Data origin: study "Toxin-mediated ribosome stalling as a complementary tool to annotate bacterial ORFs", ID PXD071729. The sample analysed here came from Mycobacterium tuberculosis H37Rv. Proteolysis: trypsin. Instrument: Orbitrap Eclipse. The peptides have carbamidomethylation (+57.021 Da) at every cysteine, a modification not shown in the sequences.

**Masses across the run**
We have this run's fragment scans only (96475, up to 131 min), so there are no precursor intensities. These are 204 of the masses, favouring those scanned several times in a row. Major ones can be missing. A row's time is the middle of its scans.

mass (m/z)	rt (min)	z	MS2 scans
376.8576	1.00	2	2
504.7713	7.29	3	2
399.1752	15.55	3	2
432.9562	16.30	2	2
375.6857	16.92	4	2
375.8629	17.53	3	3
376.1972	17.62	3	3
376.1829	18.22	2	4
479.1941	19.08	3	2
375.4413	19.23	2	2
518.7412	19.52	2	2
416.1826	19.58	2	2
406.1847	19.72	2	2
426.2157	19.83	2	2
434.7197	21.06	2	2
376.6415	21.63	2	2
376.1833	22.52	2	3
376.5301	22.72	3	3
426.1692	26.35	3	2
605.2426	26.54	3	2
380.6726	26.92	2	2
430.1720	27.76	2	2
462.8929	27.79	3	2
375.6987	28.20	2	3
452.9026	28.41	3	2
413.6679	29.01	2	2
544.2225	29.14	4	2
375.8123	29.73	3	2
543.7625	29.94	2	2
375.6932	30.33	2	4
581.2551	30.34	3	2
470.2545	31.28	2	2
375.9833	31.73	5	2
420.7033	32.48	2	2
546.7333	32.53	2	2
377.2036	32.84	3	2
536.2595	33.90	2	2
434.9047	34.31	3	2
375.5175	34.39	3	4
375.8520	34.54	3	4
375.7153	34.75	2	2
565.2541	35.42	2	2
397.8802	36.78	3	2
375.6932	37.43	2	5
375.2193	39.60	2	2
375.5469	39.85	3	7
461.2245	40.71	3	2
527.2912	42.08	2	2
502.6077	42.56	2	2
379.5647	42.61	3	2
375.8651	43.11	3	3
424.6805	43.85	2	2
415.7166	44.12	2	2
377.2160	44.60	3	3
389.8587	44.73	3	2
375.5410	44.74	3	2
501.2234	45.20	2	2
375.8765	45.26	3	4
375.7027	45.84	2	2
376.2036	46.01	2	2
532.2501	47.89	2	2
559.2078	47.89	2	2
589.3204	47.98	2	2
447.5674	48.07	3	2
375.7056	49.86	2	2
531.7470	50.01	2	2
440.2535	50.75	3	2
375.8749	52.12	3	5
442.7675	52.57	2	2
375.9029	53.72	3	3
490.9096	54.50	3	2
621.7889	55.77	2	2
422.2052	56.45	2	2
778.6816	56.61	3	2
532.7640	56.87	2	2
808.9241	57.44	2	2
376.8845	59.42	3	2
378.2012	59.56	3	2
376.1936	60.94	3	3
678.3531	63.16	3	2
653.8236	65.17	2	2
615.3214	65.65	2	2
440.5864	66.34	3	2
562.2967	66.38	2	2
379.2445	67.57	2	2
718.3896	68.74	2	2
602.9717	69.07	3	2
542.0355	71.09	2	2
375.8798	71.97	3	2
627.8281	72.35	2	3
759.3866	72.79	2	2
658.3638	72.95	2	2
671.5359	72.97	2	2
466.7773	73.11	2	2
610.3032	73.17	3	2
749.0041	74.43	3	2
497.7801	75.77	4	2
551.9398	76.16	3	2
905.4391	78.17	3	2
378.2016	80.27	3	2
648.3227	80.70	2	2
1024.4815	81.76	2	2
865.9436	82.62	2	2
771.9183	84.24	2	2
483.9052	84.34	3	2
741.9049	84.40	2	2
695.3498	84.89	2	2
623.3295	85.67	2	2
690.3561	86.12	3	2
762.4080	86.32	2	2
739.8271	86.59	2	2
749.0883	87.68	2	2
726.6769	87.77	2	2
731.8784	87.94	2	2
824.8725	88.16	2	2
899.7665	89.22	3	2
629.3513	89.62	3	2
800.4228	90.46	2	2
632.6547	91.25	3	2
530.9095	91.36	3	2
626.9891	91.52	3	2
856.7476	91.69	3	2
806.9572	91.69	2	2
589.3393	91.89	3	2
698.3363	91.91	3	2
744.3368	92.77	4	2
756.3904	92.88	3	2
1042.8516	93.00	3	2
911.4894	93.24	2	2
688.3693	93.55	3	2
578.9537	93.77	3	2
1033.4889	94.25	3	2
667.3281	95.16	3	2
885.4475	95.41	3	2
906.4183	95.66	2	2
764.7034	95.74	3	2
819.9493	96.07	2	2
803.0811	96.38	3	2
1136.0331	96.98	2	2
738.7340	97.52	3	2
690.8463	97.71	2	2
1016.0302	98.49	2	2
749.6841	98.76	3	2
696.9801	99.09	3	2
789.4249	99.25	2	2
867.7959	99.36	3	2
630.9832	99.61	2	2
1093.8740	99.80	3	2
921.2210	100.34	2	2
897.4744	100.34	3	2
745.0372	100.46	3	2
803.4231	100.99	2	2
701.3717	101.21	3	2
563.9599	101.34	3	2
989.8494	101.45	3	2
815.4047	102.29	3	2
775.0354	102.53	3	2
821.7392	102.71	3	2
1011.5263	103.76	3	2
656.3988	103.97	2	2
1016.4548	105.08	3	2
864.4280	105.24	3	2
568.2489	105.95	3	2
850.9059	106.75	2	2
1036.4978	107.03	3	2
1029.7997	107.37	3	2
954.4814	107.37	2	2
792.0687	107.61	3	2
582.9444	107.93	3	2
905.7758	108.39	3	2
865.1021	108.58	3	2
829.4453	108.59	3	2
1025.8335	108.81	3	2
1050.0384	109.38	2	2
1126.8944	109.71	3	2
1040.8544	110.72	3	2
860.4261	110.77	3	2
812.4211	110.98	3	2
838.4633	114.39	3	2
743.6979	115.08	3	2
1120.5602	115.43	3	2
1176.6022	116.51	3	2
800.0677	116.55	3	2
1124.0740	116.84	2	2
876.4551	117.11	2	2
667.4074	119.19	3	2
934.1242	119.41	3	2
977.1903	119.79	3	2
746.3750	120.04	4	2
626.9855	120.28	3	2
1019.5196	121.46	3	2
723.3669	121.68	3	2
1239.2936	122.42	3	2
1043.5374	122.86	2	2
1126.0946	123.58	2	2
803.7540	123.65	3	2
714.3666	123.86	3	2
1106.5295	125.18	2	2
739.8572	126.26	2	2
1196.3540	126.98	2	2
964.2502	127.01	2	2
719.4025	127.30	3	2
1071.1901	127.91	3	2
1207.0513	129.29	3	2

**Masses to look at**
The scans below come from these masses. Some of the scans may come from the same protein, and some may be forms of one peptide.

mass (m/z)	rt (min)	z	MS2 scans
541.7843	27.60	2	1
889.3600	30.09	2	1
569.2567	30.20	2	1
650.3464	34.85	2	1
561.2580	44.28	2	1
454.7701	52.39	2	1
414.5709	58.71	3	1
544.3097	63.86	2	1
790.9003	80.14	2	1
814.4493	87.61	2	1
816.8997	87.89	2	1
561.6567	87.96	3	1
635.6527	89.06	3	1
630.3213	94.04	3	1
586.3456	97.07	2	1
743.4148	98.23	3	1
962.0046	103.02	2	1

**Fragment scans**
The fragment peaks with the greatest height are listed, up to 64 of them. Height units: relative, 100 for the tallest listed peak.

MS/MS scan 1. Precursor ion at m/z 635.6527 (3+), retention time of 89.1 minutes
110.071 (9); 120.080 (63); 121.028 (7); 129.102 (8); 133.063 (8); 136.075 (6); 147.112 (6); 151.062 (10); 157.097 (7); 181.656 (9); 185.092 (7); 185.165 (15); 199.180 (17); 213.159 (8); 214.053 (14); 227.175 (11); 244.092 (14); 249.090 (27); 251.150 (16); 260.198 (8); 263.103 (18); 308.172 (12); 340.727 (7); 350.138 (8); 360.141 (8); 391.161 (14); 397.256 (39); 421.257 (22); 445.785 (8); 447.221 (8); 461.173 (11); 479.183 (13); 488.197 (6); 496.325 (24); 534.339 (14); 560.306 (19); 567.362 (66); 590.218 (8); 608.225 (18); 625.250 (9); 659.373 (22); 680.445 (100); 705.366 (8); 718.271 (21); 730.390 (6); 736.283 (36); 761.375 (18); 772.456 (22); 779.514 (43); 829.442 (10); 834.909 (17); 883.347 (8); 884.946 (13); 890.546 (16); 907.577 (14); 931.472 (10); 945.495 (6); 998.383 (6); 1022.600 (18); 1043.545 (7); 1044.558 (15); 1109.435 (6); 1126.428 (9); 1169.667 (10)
Peptide: TM(+15.99)TEEQFDQVIAVHLK
ID confidence: very strong, 99%
Explained peaks:
- y6, 680.445
- y5, 567.362
- imm F, 120.080
- y7, 779.514
- y3, 397.256
- b6, 736.283
- b2, 249.090
- y4, 496.325
- int(IAVH), 421.257
- b6-18, 718.271
- b5, 608.225
- int(FD), 263.103
- y9, 1022.600
- y8-17, 890.546
- int(HL), 251.150
- int(VI-28), 185.165
- int(QFD), 391.161
- int(DQ), 244.092
- y8, 907.577
- b4, 479.183
- int(AVH), 308.172
- b4-18, 461.173
- y10, 1169.667
- imm H, 110.071
- b9, 1126.428
- int(VI), 213.159
- y2, 260.198
- int(TEE), 360.141
- y1-18, 129.102
- b3, 350.138
- b5-18, 590.218
- b7, 883.347
- b2-64, 185.092
- y6^2+, 340.727
- y1, 147.112
- int(TEEQ), 488.197
- b8, 998.383
Likely also present: GKHKPTFAPNVDGGDFVIVINADK, 4+, precursor 635.59. Ions: y4 447.221, y5 560.306, y6 659.373, y7 772.456

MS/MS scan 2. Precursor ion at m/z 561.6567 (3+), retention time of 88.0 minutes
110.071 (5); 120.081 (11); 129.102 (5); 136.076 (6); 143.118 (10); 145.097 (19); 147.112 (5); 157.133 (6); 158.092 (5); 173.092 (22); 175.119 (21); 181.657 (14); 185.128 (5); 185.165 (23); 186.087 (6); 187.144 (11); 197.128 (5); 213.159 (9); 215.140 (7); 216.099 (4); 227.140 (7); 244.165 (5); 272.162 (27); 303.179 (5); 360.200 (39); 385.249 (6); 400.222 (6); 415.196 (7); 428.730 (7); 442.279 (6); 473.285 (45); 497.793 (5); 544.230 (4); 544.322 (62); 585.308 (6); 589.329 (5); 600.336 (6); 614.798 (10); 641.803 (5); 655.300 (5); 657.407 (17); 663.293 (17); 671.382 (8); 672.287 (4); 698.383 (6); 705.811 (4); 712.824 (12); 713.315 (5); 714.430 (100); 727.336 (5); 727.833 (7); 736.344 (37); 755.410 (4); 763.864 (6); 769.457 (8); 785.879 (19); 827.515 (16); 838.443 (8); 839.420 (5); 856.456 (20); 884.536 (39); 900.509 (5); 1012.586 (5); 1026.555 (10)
Peptide: TAVITGGAQGLGLAIGQR
ID confidence: very strong, 99%
Explained peaks:
- y7, 714.430
- y5, 544.322
- y4, 473.285
- y3, 360.200
- y9, 884.536
- b3, 272.162
- int(VI-28), 185.165
- b2, 173.092
- y1, 175.119
- b10, 856.456
- a2, 145.097
- y6, 657.407
- y8, 827.515
- int(IT-28), 187.144
- b12, 1026.555
- int(VI), 213.159
- b10-18, 838.443
- b8, 671.382
- int(IT), 215.140
- b7, 600.336
- int(LA-28), 157.133
- b4, 385.249
- int(QG), 186.087
- a3, 244.165
- y1-17, 158.092
- y2, 303.179
- int(LA), 185.128
- y10, 1012.586
- b10-17, 839.420
- int(IT-18), 197.128
- int(TGG), 216.099

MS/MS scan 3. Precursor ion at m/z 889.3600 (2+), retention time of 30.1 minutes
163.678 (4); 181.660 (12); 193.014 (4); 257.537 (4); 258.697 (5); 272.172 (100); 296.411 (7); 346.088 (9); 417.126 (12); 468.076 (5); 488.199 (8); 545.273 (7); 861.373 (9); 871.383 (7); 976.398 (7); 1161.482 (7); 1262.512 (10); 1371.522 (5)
Peptide: ADDDVTGQDGSGDGTDPR
ID confidence: strong, 90%
Explained peaks:
- y2, 272.172
- b4, 417.126
- y13, 1262.512
- y9, 861.373
- int(DDD), 346.088
- y5, 545.273
- y10, 976.398
- y12, 1161.482

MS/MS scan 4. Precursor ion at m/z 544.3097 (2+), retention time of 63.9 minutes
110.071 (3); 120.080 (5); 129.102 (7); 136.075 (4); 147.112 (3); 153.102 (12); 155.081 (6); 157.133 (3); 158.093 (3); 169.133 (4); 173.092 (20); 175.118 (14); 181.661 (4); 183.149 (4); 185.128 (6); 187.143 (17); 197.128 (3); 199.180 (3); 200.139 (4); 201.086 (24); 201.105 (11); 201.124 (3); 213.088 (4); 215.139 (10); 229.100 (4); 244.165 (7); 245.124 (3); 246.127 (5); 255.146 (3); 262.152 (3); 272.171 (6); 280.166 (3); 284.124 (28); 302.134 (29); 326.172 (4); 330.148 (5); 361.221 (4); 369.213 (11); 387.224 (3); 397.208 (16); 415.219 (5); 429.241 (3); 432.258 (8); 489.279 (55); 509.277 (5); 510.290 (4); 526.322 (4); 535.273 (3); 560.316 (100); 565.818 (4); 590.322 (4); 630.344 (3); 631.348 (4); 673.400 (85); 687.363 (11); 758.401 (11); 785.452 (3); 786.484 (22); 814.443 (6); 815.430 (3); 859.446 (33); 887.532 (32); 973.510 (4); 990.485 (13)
Peptide: AETLLAGAVSR
ID confidence: very strong, 99%
Explained peaks:
- y6, 560.316
- y7, 673.400
- y5, 489.279
- y9, 887.532
- b3, 302.134
- b3-18, 284.124
- b2, 201.086
- y8, 786.484
- a2, 173.092
- int(TL-28), 187.143
- b4-18, 397.208
- y1, 175.118
- int(TL), 215.139
- y4, 432.258
- int(LA), 185.128
- b4, 415.219
- y3, 361.221
- b5-18, 510.290
- int(TL-18), 197.128
- a4, 387.224
- y2-17, 245.124
- y2, 262.152
- int(LA-28), 157.133
- y1-17, 158.093

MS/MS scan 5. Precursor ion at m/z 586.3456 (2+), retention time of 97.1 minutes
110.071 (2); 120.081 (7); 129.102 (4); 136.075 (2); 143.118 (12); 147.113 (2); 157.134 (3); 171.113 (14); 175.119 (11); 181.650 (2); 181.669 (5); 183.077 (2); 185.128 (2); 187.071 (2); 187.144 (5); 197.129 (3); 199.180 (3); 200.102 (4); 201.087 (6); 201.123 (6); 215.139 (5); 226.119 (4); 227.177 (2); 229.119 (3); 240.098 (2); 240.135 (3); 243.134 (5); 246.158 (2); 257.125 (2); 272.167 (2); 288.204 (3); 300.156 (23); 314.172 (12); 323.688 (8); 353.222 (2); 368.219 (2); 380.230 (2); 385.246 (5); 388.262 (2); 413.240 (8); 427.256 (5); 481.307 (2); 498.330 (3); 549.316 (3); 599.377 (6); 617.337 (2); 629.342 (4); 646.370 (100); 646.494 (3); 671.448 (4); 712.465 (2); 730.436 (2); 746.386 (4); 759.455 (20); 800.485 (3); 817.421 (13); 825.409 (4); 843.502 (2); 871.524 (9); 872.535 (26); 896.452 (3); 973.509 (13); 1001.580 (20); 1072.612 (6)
Peptide: VAELLPQVFR
ID confidence: very strong, 99%
Explained peaks:
- y5, 646.370
- y7, 872.535
- b3, 300.156
- y6, 759.455
- y8, 1001.580
- b2, 171.113
- int(AEL), 314.172
- a2, 143.118
- y1, 175.119
- y5^2+, 323.688
- b4, 413.240
- imm F, 120.081
- int(AE), 201.087
- y9, 1072.612
- int(AELL), 427.256
- int(EL), 243.134
- int(EL-28), 215.139
- a4, 385.246
- int(PQ), 226.119
- y5-17, 629.342
- int(LL-28), 199.180
- y4, 549.316
- int(AE-18), 183.077
- y6^2+, 380.230
- int(LL), 227.177

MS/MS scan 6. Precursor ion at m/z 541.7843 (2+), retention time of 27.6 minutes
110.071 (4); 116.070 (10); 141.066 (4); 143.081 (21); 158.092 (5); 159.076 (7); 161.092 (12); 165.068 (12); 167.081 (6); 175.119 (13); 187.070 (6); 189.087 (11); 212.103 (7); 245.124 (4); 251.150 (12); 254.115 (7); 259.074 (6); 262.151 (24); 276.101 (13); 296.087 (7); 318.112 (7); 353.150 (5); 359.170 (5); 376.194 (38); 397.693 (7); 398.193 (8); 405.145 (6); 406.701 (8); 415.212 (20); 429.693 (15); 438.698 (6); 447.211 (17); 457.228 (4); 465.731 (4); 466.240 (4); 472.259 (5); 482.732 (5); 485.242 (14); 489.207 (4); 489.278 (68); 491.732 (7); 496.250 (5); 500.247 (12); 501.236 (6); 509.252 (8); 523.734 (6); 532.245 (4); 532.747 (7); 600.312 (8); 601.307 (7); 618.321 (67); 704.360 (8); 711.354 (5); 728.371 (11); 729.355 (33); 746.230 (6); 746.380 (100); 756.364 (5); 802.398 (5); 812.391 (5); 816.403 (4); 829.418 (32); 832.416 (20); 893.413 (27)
Peptide: LHQEETGLR
ID confidence: strong, 85%
Explained peaks:
- y7, 832.416
- y8^2+, 485.242
- y1, 175.119
- b2, 251.150
- y6, 704.360
- y1-17, 158.092
- imm H, 110.071
Likely also present: STM(+15.99)QELNSR, 2+, precursor 541.25. Ions: b2 189.087, y2 262.151, y3 376.194, y4 489.278, y5 618.321, y6 746.380, y7 893.413

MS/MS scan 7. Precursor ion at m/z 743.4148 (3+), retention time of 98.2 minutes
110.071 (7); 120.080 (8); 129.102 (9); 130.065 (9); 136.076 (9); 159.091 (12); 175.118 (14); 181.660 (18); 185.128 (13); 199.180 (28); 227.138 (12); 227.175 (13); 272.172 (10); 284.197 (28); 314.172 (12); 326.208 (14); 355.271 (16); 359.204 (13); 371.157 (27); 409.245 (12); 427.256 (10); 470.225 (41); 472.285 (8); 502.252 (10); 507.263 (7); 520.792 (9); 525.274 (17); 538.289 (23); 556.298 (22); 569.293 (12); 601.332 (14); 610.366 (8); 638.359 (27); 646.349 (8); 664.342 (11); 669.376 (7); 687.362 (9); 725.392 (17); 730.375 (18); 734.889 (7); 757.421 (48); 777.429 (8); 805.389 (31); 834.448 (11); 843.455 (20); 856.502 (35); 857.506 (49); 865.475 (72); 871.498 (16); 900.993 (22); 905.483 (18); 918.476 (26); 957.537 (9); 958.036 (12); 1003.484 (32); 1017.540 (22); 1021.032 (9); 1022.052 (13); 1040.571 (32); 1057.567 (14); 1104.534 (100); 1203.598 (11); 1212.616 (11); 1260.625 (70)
Peptide: IAELAPLQRPILCTEYLAR via the M+1 peak
ID confidence: strong, 90%
Explained peaks:
- y14^2+, 865.475
- y15^2+, 900.993
- y1, 175.118
- y18^2+, 1057.567
- b2, 185.128
- y17^2+, 1022.052
- b3, 314.172
- y16^2+ 13C, 958.036
- b4-18, 409.245
- b4, 427.256
- y11-18^2+, 687.362
- imm Y, 136.076
- y16^2+, 957.537

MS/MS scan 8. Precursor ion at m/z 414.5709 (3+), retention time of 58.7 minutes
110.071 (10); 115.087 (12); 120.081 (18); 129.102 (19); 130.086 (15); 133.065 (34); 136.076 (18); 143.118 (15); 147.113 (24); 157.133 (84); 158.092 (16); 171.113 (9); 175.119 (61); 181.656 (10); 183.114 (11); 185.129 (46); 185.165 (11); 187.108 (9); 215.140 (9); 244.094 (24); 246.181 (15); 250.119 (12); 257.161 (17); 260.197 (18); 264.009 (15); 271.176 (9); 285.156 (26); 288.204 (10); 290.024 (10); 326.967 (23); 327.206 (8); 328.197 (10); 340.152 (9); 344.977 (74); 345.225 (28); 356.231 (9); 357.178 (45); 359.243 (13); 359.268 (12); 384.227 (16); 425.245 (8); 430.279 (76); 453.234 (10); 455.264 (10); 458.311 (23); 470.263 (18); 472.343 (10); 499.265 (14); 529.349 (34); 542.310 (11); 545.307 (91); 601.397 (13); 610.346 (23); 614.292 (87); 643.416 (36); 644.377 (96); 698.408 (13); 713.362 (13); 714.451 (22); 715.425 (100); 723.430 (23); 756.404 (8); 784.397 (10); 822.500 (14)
Peptide: RLGGDDVALAVR
ID confidence: very strong, 99%
Explained peaks:
- b6, 614.292
- y1, 175.119
- y5, 529.349
- y3, 345.225
- y4, 458.311
- y2-17, 257.161
- y1-17, 158.092
- b5, 499.265
- b7, 713.362
- y3-17, 328.197
- b8, 784.397
- a8, 756.404
Likely also present: INELLVK, 2+, precursor 414.76. Ions: y1 147.113, y2 246.181, b3 357.178, y3 359.268, b4 470.263, y5 601.397

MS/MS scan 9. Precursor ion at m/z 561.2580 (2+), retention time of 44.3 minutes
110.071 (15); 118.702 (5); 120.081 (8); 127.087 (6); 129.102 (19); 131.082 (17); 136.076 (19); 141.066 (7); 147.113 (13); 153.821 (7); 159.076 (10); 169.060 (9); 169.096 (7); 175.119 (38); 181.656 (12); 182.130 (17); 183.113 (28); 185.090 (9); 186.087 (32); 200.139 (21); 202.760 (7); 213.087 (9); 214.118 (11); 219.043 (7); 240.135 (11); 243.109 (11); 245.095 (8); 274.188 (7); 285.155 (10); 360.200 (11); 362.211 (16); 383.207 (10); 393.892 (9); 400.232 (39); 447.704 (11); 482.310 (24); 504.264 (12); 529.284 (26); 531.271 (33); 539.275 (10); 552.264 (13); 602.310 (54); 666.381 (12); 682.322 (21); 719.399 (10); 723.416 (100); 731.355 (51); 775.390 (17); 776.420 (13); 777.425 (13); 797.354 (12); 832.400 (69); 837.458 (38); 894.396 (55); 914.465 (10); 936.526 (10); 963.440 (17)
Peptide: SAMTEAMPQR
ID confidence: very strong, 99%
Explained peaks:
- y7, 832.400
- y5, 602.310
- y6, 731.355
- y3, 400.232
- y1, 175.119
- y4, 531.271
- y8, 963.440
- a2, 131.082
- b2, 159.076
- y3-17, 383.207
- b2-18, 141.066
Likely also present: ANVNPGSPPLR, 2+, precursor 561.31. Ions: b2 186.087, b3 285.155, y4 482.310, y7 723.416, y8 837.458, y9 936.526

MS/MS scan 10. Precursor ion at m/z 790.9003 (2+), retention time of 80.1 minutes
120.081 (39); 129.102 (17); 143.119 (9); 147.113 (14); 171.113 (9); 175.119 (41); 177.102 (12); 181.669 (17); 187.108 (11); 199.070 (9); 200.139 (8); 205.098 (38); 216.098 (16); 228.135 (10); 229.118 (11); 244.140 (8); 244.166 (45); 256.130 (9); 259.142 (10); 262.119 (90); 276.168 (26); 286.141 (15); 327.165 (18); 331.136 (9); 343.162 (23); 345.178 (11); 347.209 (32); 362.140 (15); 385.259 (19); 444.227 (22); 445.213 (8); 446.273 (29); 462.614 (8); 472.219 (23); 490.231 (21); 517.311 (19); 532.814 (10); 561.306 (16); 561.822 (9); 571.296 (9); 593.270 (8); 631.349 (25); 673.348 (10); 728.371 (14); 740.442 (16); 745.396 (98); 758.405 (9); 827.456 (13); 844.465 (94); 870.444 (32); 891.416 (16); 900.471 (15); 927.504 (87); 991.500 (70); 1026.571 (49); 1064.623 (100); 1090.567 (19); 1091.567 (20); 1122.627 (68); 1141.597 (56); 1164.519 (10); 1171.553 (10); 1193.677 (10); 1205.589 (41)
Peptide: FGGLDVM(+15.99)VNNAGITR via the M+1 peak
ID confidence: very strong, 99%
Explained peaks:
- y7, 745.396
- y8, 844.465
- b3, 262.119
- y9-64, 927.504
- y9, 991.500
- y11-64, 1141.597
- y10-64, 1026.571
- y11, 1205.589
- y1, 175.119
- imm F, 120.081
- b2, 205.098
- y4, 446.273
- y2, 276.168
- y6, 631.349
- int(GGLD), 343.162
- b5-18, 472.219
- b5, 490.231
- y10 13C, 1091.567
- y5, 517.311
- y10, 1090.567
- int(DVM(+15.99)), 362.140
- int(GLD), 286.141
- y7-17, 728.371
- a2, 177.102
- int(LD), 229.118
- y2-17, 259.142
- int(GGL), 228.135
- prec-64^2+, 758.405
- int(GL), 171.113
- int(GL-28), 143.119

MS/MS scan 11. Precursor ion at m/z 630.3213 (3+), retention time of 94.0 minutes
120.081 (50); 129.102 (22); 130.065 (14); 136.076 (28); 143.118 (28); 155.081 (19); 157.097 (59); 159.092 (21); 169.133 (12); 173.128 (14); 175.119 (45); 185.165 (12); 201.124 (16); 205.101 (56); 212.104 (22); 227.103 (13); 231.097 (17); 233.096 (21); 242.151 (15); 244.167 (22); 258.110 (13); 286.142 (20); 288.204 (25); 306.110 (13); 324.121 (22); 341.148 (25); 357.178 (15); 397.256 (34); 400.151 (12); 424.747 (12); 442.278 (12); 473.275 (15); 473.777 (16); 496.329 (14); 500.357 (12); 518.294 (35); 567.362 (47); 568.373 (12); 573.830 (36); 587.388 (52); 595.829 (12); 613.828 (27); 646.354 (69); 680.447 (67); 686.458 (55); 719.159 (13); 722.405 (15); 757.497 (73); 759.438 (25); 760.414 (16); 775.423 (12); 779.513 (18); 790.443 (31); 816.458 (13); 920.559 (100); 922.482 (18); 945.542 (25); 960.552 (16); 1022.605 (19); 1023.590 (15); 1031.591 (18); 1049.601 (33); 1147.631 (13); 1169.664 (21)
Compared with scan 1, the neutral mass is about 15.99 Da lighter. Shared peaks include scan 1's y3, y4, y5, y6, y7, y9 and y10. Moved by the same mass: that scan's b2 to 233.096.
Peptide: TMTEEQFDQVIAVHLK
ID confidence: very strong, 99%
Explained peaks:
- y6, 680.447
- a2, 205.101
- imm F, 120.081
- y5, 567.362
- y3, 397.256
- y1-18, 129.102
- y10, 1169.664
- b2, 233.096
- y9, 1022.605
- y7, 779.513
- y4, 496.329

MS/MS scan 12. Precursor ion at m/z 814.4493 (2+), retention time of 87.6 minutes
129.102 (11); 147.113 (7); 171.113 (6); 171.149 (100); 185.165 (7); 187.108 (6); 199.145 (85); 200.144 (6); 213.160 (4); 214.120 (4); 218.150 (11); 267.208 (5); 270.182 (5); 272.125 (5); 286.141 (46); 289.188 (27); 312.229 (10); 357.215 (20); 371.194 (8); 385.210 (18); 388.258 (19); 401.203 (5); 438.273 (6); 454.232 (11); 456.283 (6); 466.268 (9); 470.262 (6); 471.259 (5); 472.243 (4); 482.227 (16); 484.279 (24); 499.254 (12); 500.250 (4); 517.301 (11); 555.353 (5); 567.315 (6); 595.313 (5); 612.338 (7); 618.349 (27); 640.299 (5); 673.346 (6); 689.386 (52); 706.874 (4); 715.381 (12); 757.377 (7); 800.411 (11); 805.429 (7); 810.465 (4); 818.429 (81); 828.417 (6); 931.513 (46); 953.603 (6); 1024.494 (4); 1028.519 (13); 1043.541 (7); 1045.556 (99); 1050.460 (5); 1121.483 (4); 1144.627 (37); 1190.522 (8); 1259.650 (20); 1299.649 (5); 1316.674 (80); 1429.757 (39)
Peptide: VVLGDVNLEATEVAAK
ID confidence: very strong, 99%
Explained peaks:
- a2, 171.149
- y10, 1045.556
- b2, 199.145
- y8, 818.429
- y13, 1316.674
- y7, 689.386
- y9, 931.513
- int(LGD), 286.141
- y14, 1429.757
- y11, 1144.627
- y3, 289.188
- y6, 618.349
- b5, 484.279
- y12, 1259.650
- y4, 388.258
- int(VLGD), 385.210
- y14^2+, 715.381
- y2, 218.150
- y5, 517.301
- y8-18, 800.411
- y1-18, 129.102
- b3, 312.229
- b5-18, 466.268
- int(EVAA), 371.194
- int(VL-28), 185.165
- y1, 147.113
- a5, 456.283
- int(LG), 171.113
- y13-17, 1299.649
- int(GDV), 272.125
- int(VLG), 270.182
- y8-17^2+, 401.203
- int(VL), 213.160
- int(VN), 214.120
- y14-17^2+, 706.874

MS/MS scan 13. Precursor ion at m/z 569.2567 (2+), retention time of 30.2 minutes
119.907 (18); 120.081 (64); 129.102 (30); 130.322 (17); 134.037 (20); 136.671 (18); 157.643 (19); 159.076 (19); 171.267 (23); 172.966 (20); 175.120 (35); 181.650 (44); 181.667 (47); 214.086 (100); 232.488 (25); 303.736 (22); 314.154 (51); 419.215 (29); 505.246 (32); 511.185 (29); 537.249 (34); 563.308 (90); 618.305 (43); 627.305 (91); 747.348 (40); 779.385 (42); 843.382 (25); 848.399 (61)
Against scan 9, this peptide measures about 16.00 Da heavier. Shared peaks include that scan's b2 and y1. Shifted by that mass: that scan's y5 to 618.305, y6 to 747.348, y7 to 848.399.
Peptide: SAMTEAM(+15.99)PQR
ID confidence: very strong, 99%
Explained peaks:
- y7, 848.399
- y5, 618.305
- y6, 747.348
- y1, 175.120
- b2, 159.076

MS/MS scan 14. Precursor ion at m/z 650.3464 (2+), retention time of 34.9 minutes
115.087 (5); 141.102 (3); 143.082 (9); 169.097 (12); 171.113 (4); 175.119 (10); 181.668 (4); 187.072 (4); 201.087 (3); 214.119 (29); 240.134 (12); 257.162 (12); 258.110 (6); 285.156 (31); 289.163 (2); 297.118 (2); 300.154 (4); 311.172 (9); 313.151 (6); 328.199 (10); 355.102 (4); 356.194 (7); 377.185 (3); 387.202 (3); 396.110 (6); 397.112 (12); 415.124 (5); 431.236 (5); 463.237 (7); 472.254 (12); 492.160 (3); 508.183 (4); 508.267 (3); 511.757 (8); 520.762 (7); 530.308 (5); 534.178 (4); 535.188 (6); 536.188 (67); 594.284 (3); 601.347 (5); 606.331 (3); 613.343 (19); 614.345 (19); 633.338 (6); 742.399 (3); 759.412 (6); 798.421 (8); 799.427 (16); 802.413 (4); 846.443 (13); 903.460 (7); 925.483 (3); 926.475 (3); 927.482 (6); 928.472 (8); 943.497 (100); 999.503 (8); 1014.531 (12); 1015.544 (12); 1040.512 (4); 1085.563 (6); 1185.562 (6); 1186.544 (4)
Peptide: AAAAAPSGTAVGAGAR via the M+1 peak
ID confidence: strong, 90%
Explained peaks:
- y11, 943.497
- b4, 285.156
- b3, 214.119
- y10, 846.443
- y12, 1014.531
- int(AP), 169.097
- int(AAP), 240.134
- a4, 257.162
- y11^2+, 472.254
- y1, 175.119
- a5, 328.199
- b2, 143.082
- int(AAAP), 311.172
- b5, 356.194
- y11-17 13C, 927.482
- y13, 1085.563
- int(APSG), 313.151
- y9, 759.412
- y5, 431.236
- a2, 115.087
- y7, 601.347
- y6, 530.308
- int(AV), 171.113
- y11-17, 926.475
- b12, 925.483
- int(AP-28), 141.102

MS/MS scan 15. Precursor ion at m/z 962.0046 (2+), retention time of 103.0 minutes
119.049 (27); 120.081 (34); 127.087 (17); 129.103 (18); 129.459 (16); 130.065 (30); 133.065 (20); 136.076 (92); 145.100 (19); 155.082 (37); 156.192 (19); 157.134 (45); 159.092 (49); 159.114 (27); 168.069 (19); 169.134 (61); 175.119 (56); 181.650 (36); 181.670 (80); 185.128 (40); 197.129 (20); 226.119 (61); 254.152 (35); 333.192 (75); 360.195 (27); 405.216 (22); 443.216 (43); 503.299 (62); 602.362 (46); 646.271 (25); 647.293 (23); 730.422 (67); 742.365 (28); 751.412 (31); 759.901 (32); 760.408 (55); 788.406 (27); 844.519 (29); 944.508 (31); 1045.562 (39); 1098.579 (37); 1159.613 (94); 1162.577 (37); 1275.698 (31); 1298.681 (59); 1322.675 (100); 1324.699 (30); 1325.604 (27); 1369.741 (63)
Peptide: ALYGPVYNDSLGAVGIWK
ID confidence: very strong, 99%
Explained peaks:
- y12, 1322.675
- y11, 1159.613
- imm Y, 136.076
- y2, 333.192
- y7, 730.422
- y4, 503.299
- y14^2+ 13C, 760.408
- imm W, 159.092
- y5, 602.362
- a2, 157.134
- b2, 185.128
- y10, 1045.562
- int(GPV), 254.152
- y14^2+, 759.901
- y15^2+, 788.406
- b4, 405.216
- y1-18, 129.103

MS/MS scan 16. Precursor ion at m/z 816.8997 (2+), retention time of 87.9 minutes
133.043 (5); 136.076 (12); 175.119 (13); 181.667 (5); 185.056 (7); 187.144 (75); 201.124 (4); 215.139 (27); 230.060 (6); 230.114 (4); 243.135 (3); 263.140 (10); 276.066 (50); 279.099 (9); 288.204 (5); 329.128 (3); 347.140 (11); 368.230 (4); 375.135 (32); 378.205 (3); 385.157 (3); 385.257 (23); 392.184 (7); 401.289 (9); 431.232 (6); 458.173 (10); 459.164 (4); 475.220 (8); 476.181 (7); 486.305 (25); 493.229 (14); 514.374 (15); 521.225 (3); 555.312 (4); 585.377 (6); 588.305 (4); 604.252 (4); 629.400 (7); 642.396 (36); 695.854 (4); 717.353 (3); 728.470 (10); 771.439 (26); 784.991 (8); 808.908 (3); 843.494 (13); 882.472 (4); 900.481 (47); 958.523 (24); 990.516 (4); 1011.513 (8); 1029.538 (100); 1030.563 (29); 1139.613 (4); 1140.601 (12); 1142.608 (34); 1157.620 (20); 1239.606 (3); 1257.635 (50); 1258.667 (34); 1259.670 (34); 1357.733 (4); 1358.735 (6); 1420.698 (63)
Peptide: CDVTQADDVDILIR
ID confidence: very strong, 99%
Explained peaks:
- b2, 276.066
- y11 13C, 1259.670
- y11, 1258.667
- b3, 375.135
- y8, 958.523
- y10, 1157.620
- y4, 514.374
- y1, 175.119
- y7, 843.494
- y10-17, 1140.601
- a3, 347.140
- y6, 728.470
- b4-18, 458.173
- y3, 401.289
- b4, 476.181
- y5, 629.400
- y12 13C, 1358.735
- a1, 133.043
- y2, 288.204
- y12, 1357.733
- y10-18, 1139.613

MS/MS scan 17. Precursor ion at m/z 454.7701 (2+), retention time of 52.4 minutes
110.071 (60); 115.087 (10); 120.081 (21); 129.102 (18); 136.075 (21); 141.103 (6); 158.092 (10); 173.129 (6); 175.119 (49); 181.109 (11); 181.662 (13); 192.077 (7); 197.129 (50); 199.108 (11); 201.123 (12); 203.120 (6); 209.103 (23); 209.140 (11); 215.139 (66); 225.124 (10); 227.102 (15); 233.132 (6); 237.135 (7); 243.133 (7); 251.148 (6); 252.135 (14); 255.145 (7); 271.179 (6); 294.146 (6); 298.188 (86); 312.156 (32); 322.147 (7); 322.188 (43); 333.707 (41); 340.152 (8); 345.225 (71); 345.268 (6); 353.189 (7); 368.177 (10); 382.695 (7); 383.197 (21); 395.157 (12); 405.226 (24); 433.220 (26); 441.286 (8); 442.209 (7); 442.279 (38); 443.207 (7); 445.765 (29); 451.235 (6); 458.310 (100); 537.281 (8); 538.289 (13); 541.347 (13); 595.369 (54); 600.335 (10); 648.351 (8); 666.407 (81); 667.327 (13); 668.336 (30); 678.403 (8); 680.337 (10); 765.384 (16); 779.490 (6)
Peptide: ELAHLGIR
ID confidence: very strong, 99%
Explained peaks:
- y4, 458.310
- y5^2+, 298.188
- y6, 666.407
- y3, 345.225
- a2, 215.139
- imm H, 110.071
- y5, 595.369
- y1, 175.119
- int(LAH), 322.188
- y6^2+, 333.707
- prec-18^2+, 445.765
- b4-18, 433.220
- int(AH), 209.103
- int(AH-28), 181.109
- b2-18, 225.124
- y1-17, 158.092
- y4-17, 441.286
- b2, 243.133
- b4, 451.235
- y2-17, 271.179
- y7, 779.490

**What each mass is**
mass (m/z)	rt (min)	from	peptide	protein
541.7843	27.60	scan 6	LHQEETGLR	Rv1217c
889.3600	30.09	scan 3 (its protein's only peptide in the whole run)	ADDDVTGQDGSGDGTDPR	Uncharacterized protein (A0A0U0R8F5) (rests on one peptide)
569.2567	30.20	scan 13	SAMTEAM(+15.99)PQR	fabG2
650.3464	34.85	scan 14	AAAAAPSGTAVGAGAR via the M+1 peak	espK
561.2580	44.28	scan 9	SAMTEAMPQR	fabG2
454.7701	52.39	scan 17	ELAHLGIR	fabG2
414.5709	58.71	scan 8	RLGGDDVALAVR	fabG2
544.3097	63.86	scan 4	AETLLAGAVSR	Rv1217c
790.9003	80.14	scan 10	FGGLDVM(+15.99)VNNAGITR via the M+1 peak	fabG2
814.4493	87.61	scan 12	VVLGDVNLEATEVAAK	fabG2
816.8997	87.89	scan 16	CDVTQADDVDILIR	fabG2
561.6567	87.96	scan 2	TAVITGGAQGLGLAIGQR	fabG2
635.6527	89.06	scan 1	TM(+15.99)TEEQFDQVIAVHLK	fabG2
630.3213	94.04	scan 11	TMTEEQFDQVIAVHLK	fabG2
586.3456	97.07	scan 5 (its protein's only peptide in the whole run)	VAELLPQVFR	1,4-beta-xylanase (I6YB54) (rests on one peptide)
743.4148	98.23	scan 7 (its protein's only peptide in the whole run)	IAELAPLQRPILCTEYLAR via the M+1 peak	1,4-beta-xylanase (I6YB54) (rests on one peptide)
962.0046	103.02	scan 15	ALYGPVYNDSLGAVGIWK	Rv1217c

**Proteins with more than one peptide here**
- Scans 1, 2, 8, 9, 10, 11, 12, 13, 16 and 17: 8 peptides of Uncharacterized oxidoreductase Rv1350 (fabG2, P9WGR9). These scans cover residues 9-26, 34-75, 81-95, 101-116, 172-179 and 190-199 of its 247 residues.
- Scans 4, 6 and 15: 3 peptides of Multidrug efflux system permease protein Rv1217c (Rv1217c, O05318). These scans cover residues 85-102 and 383-402 of its 548 residues.
- Scans 5 and 7: 2 peptides of 1,4-beta-xylanase (Rv3096, I6YB54). These scans cover residues 217-226 and 281-299 of its 379 residues.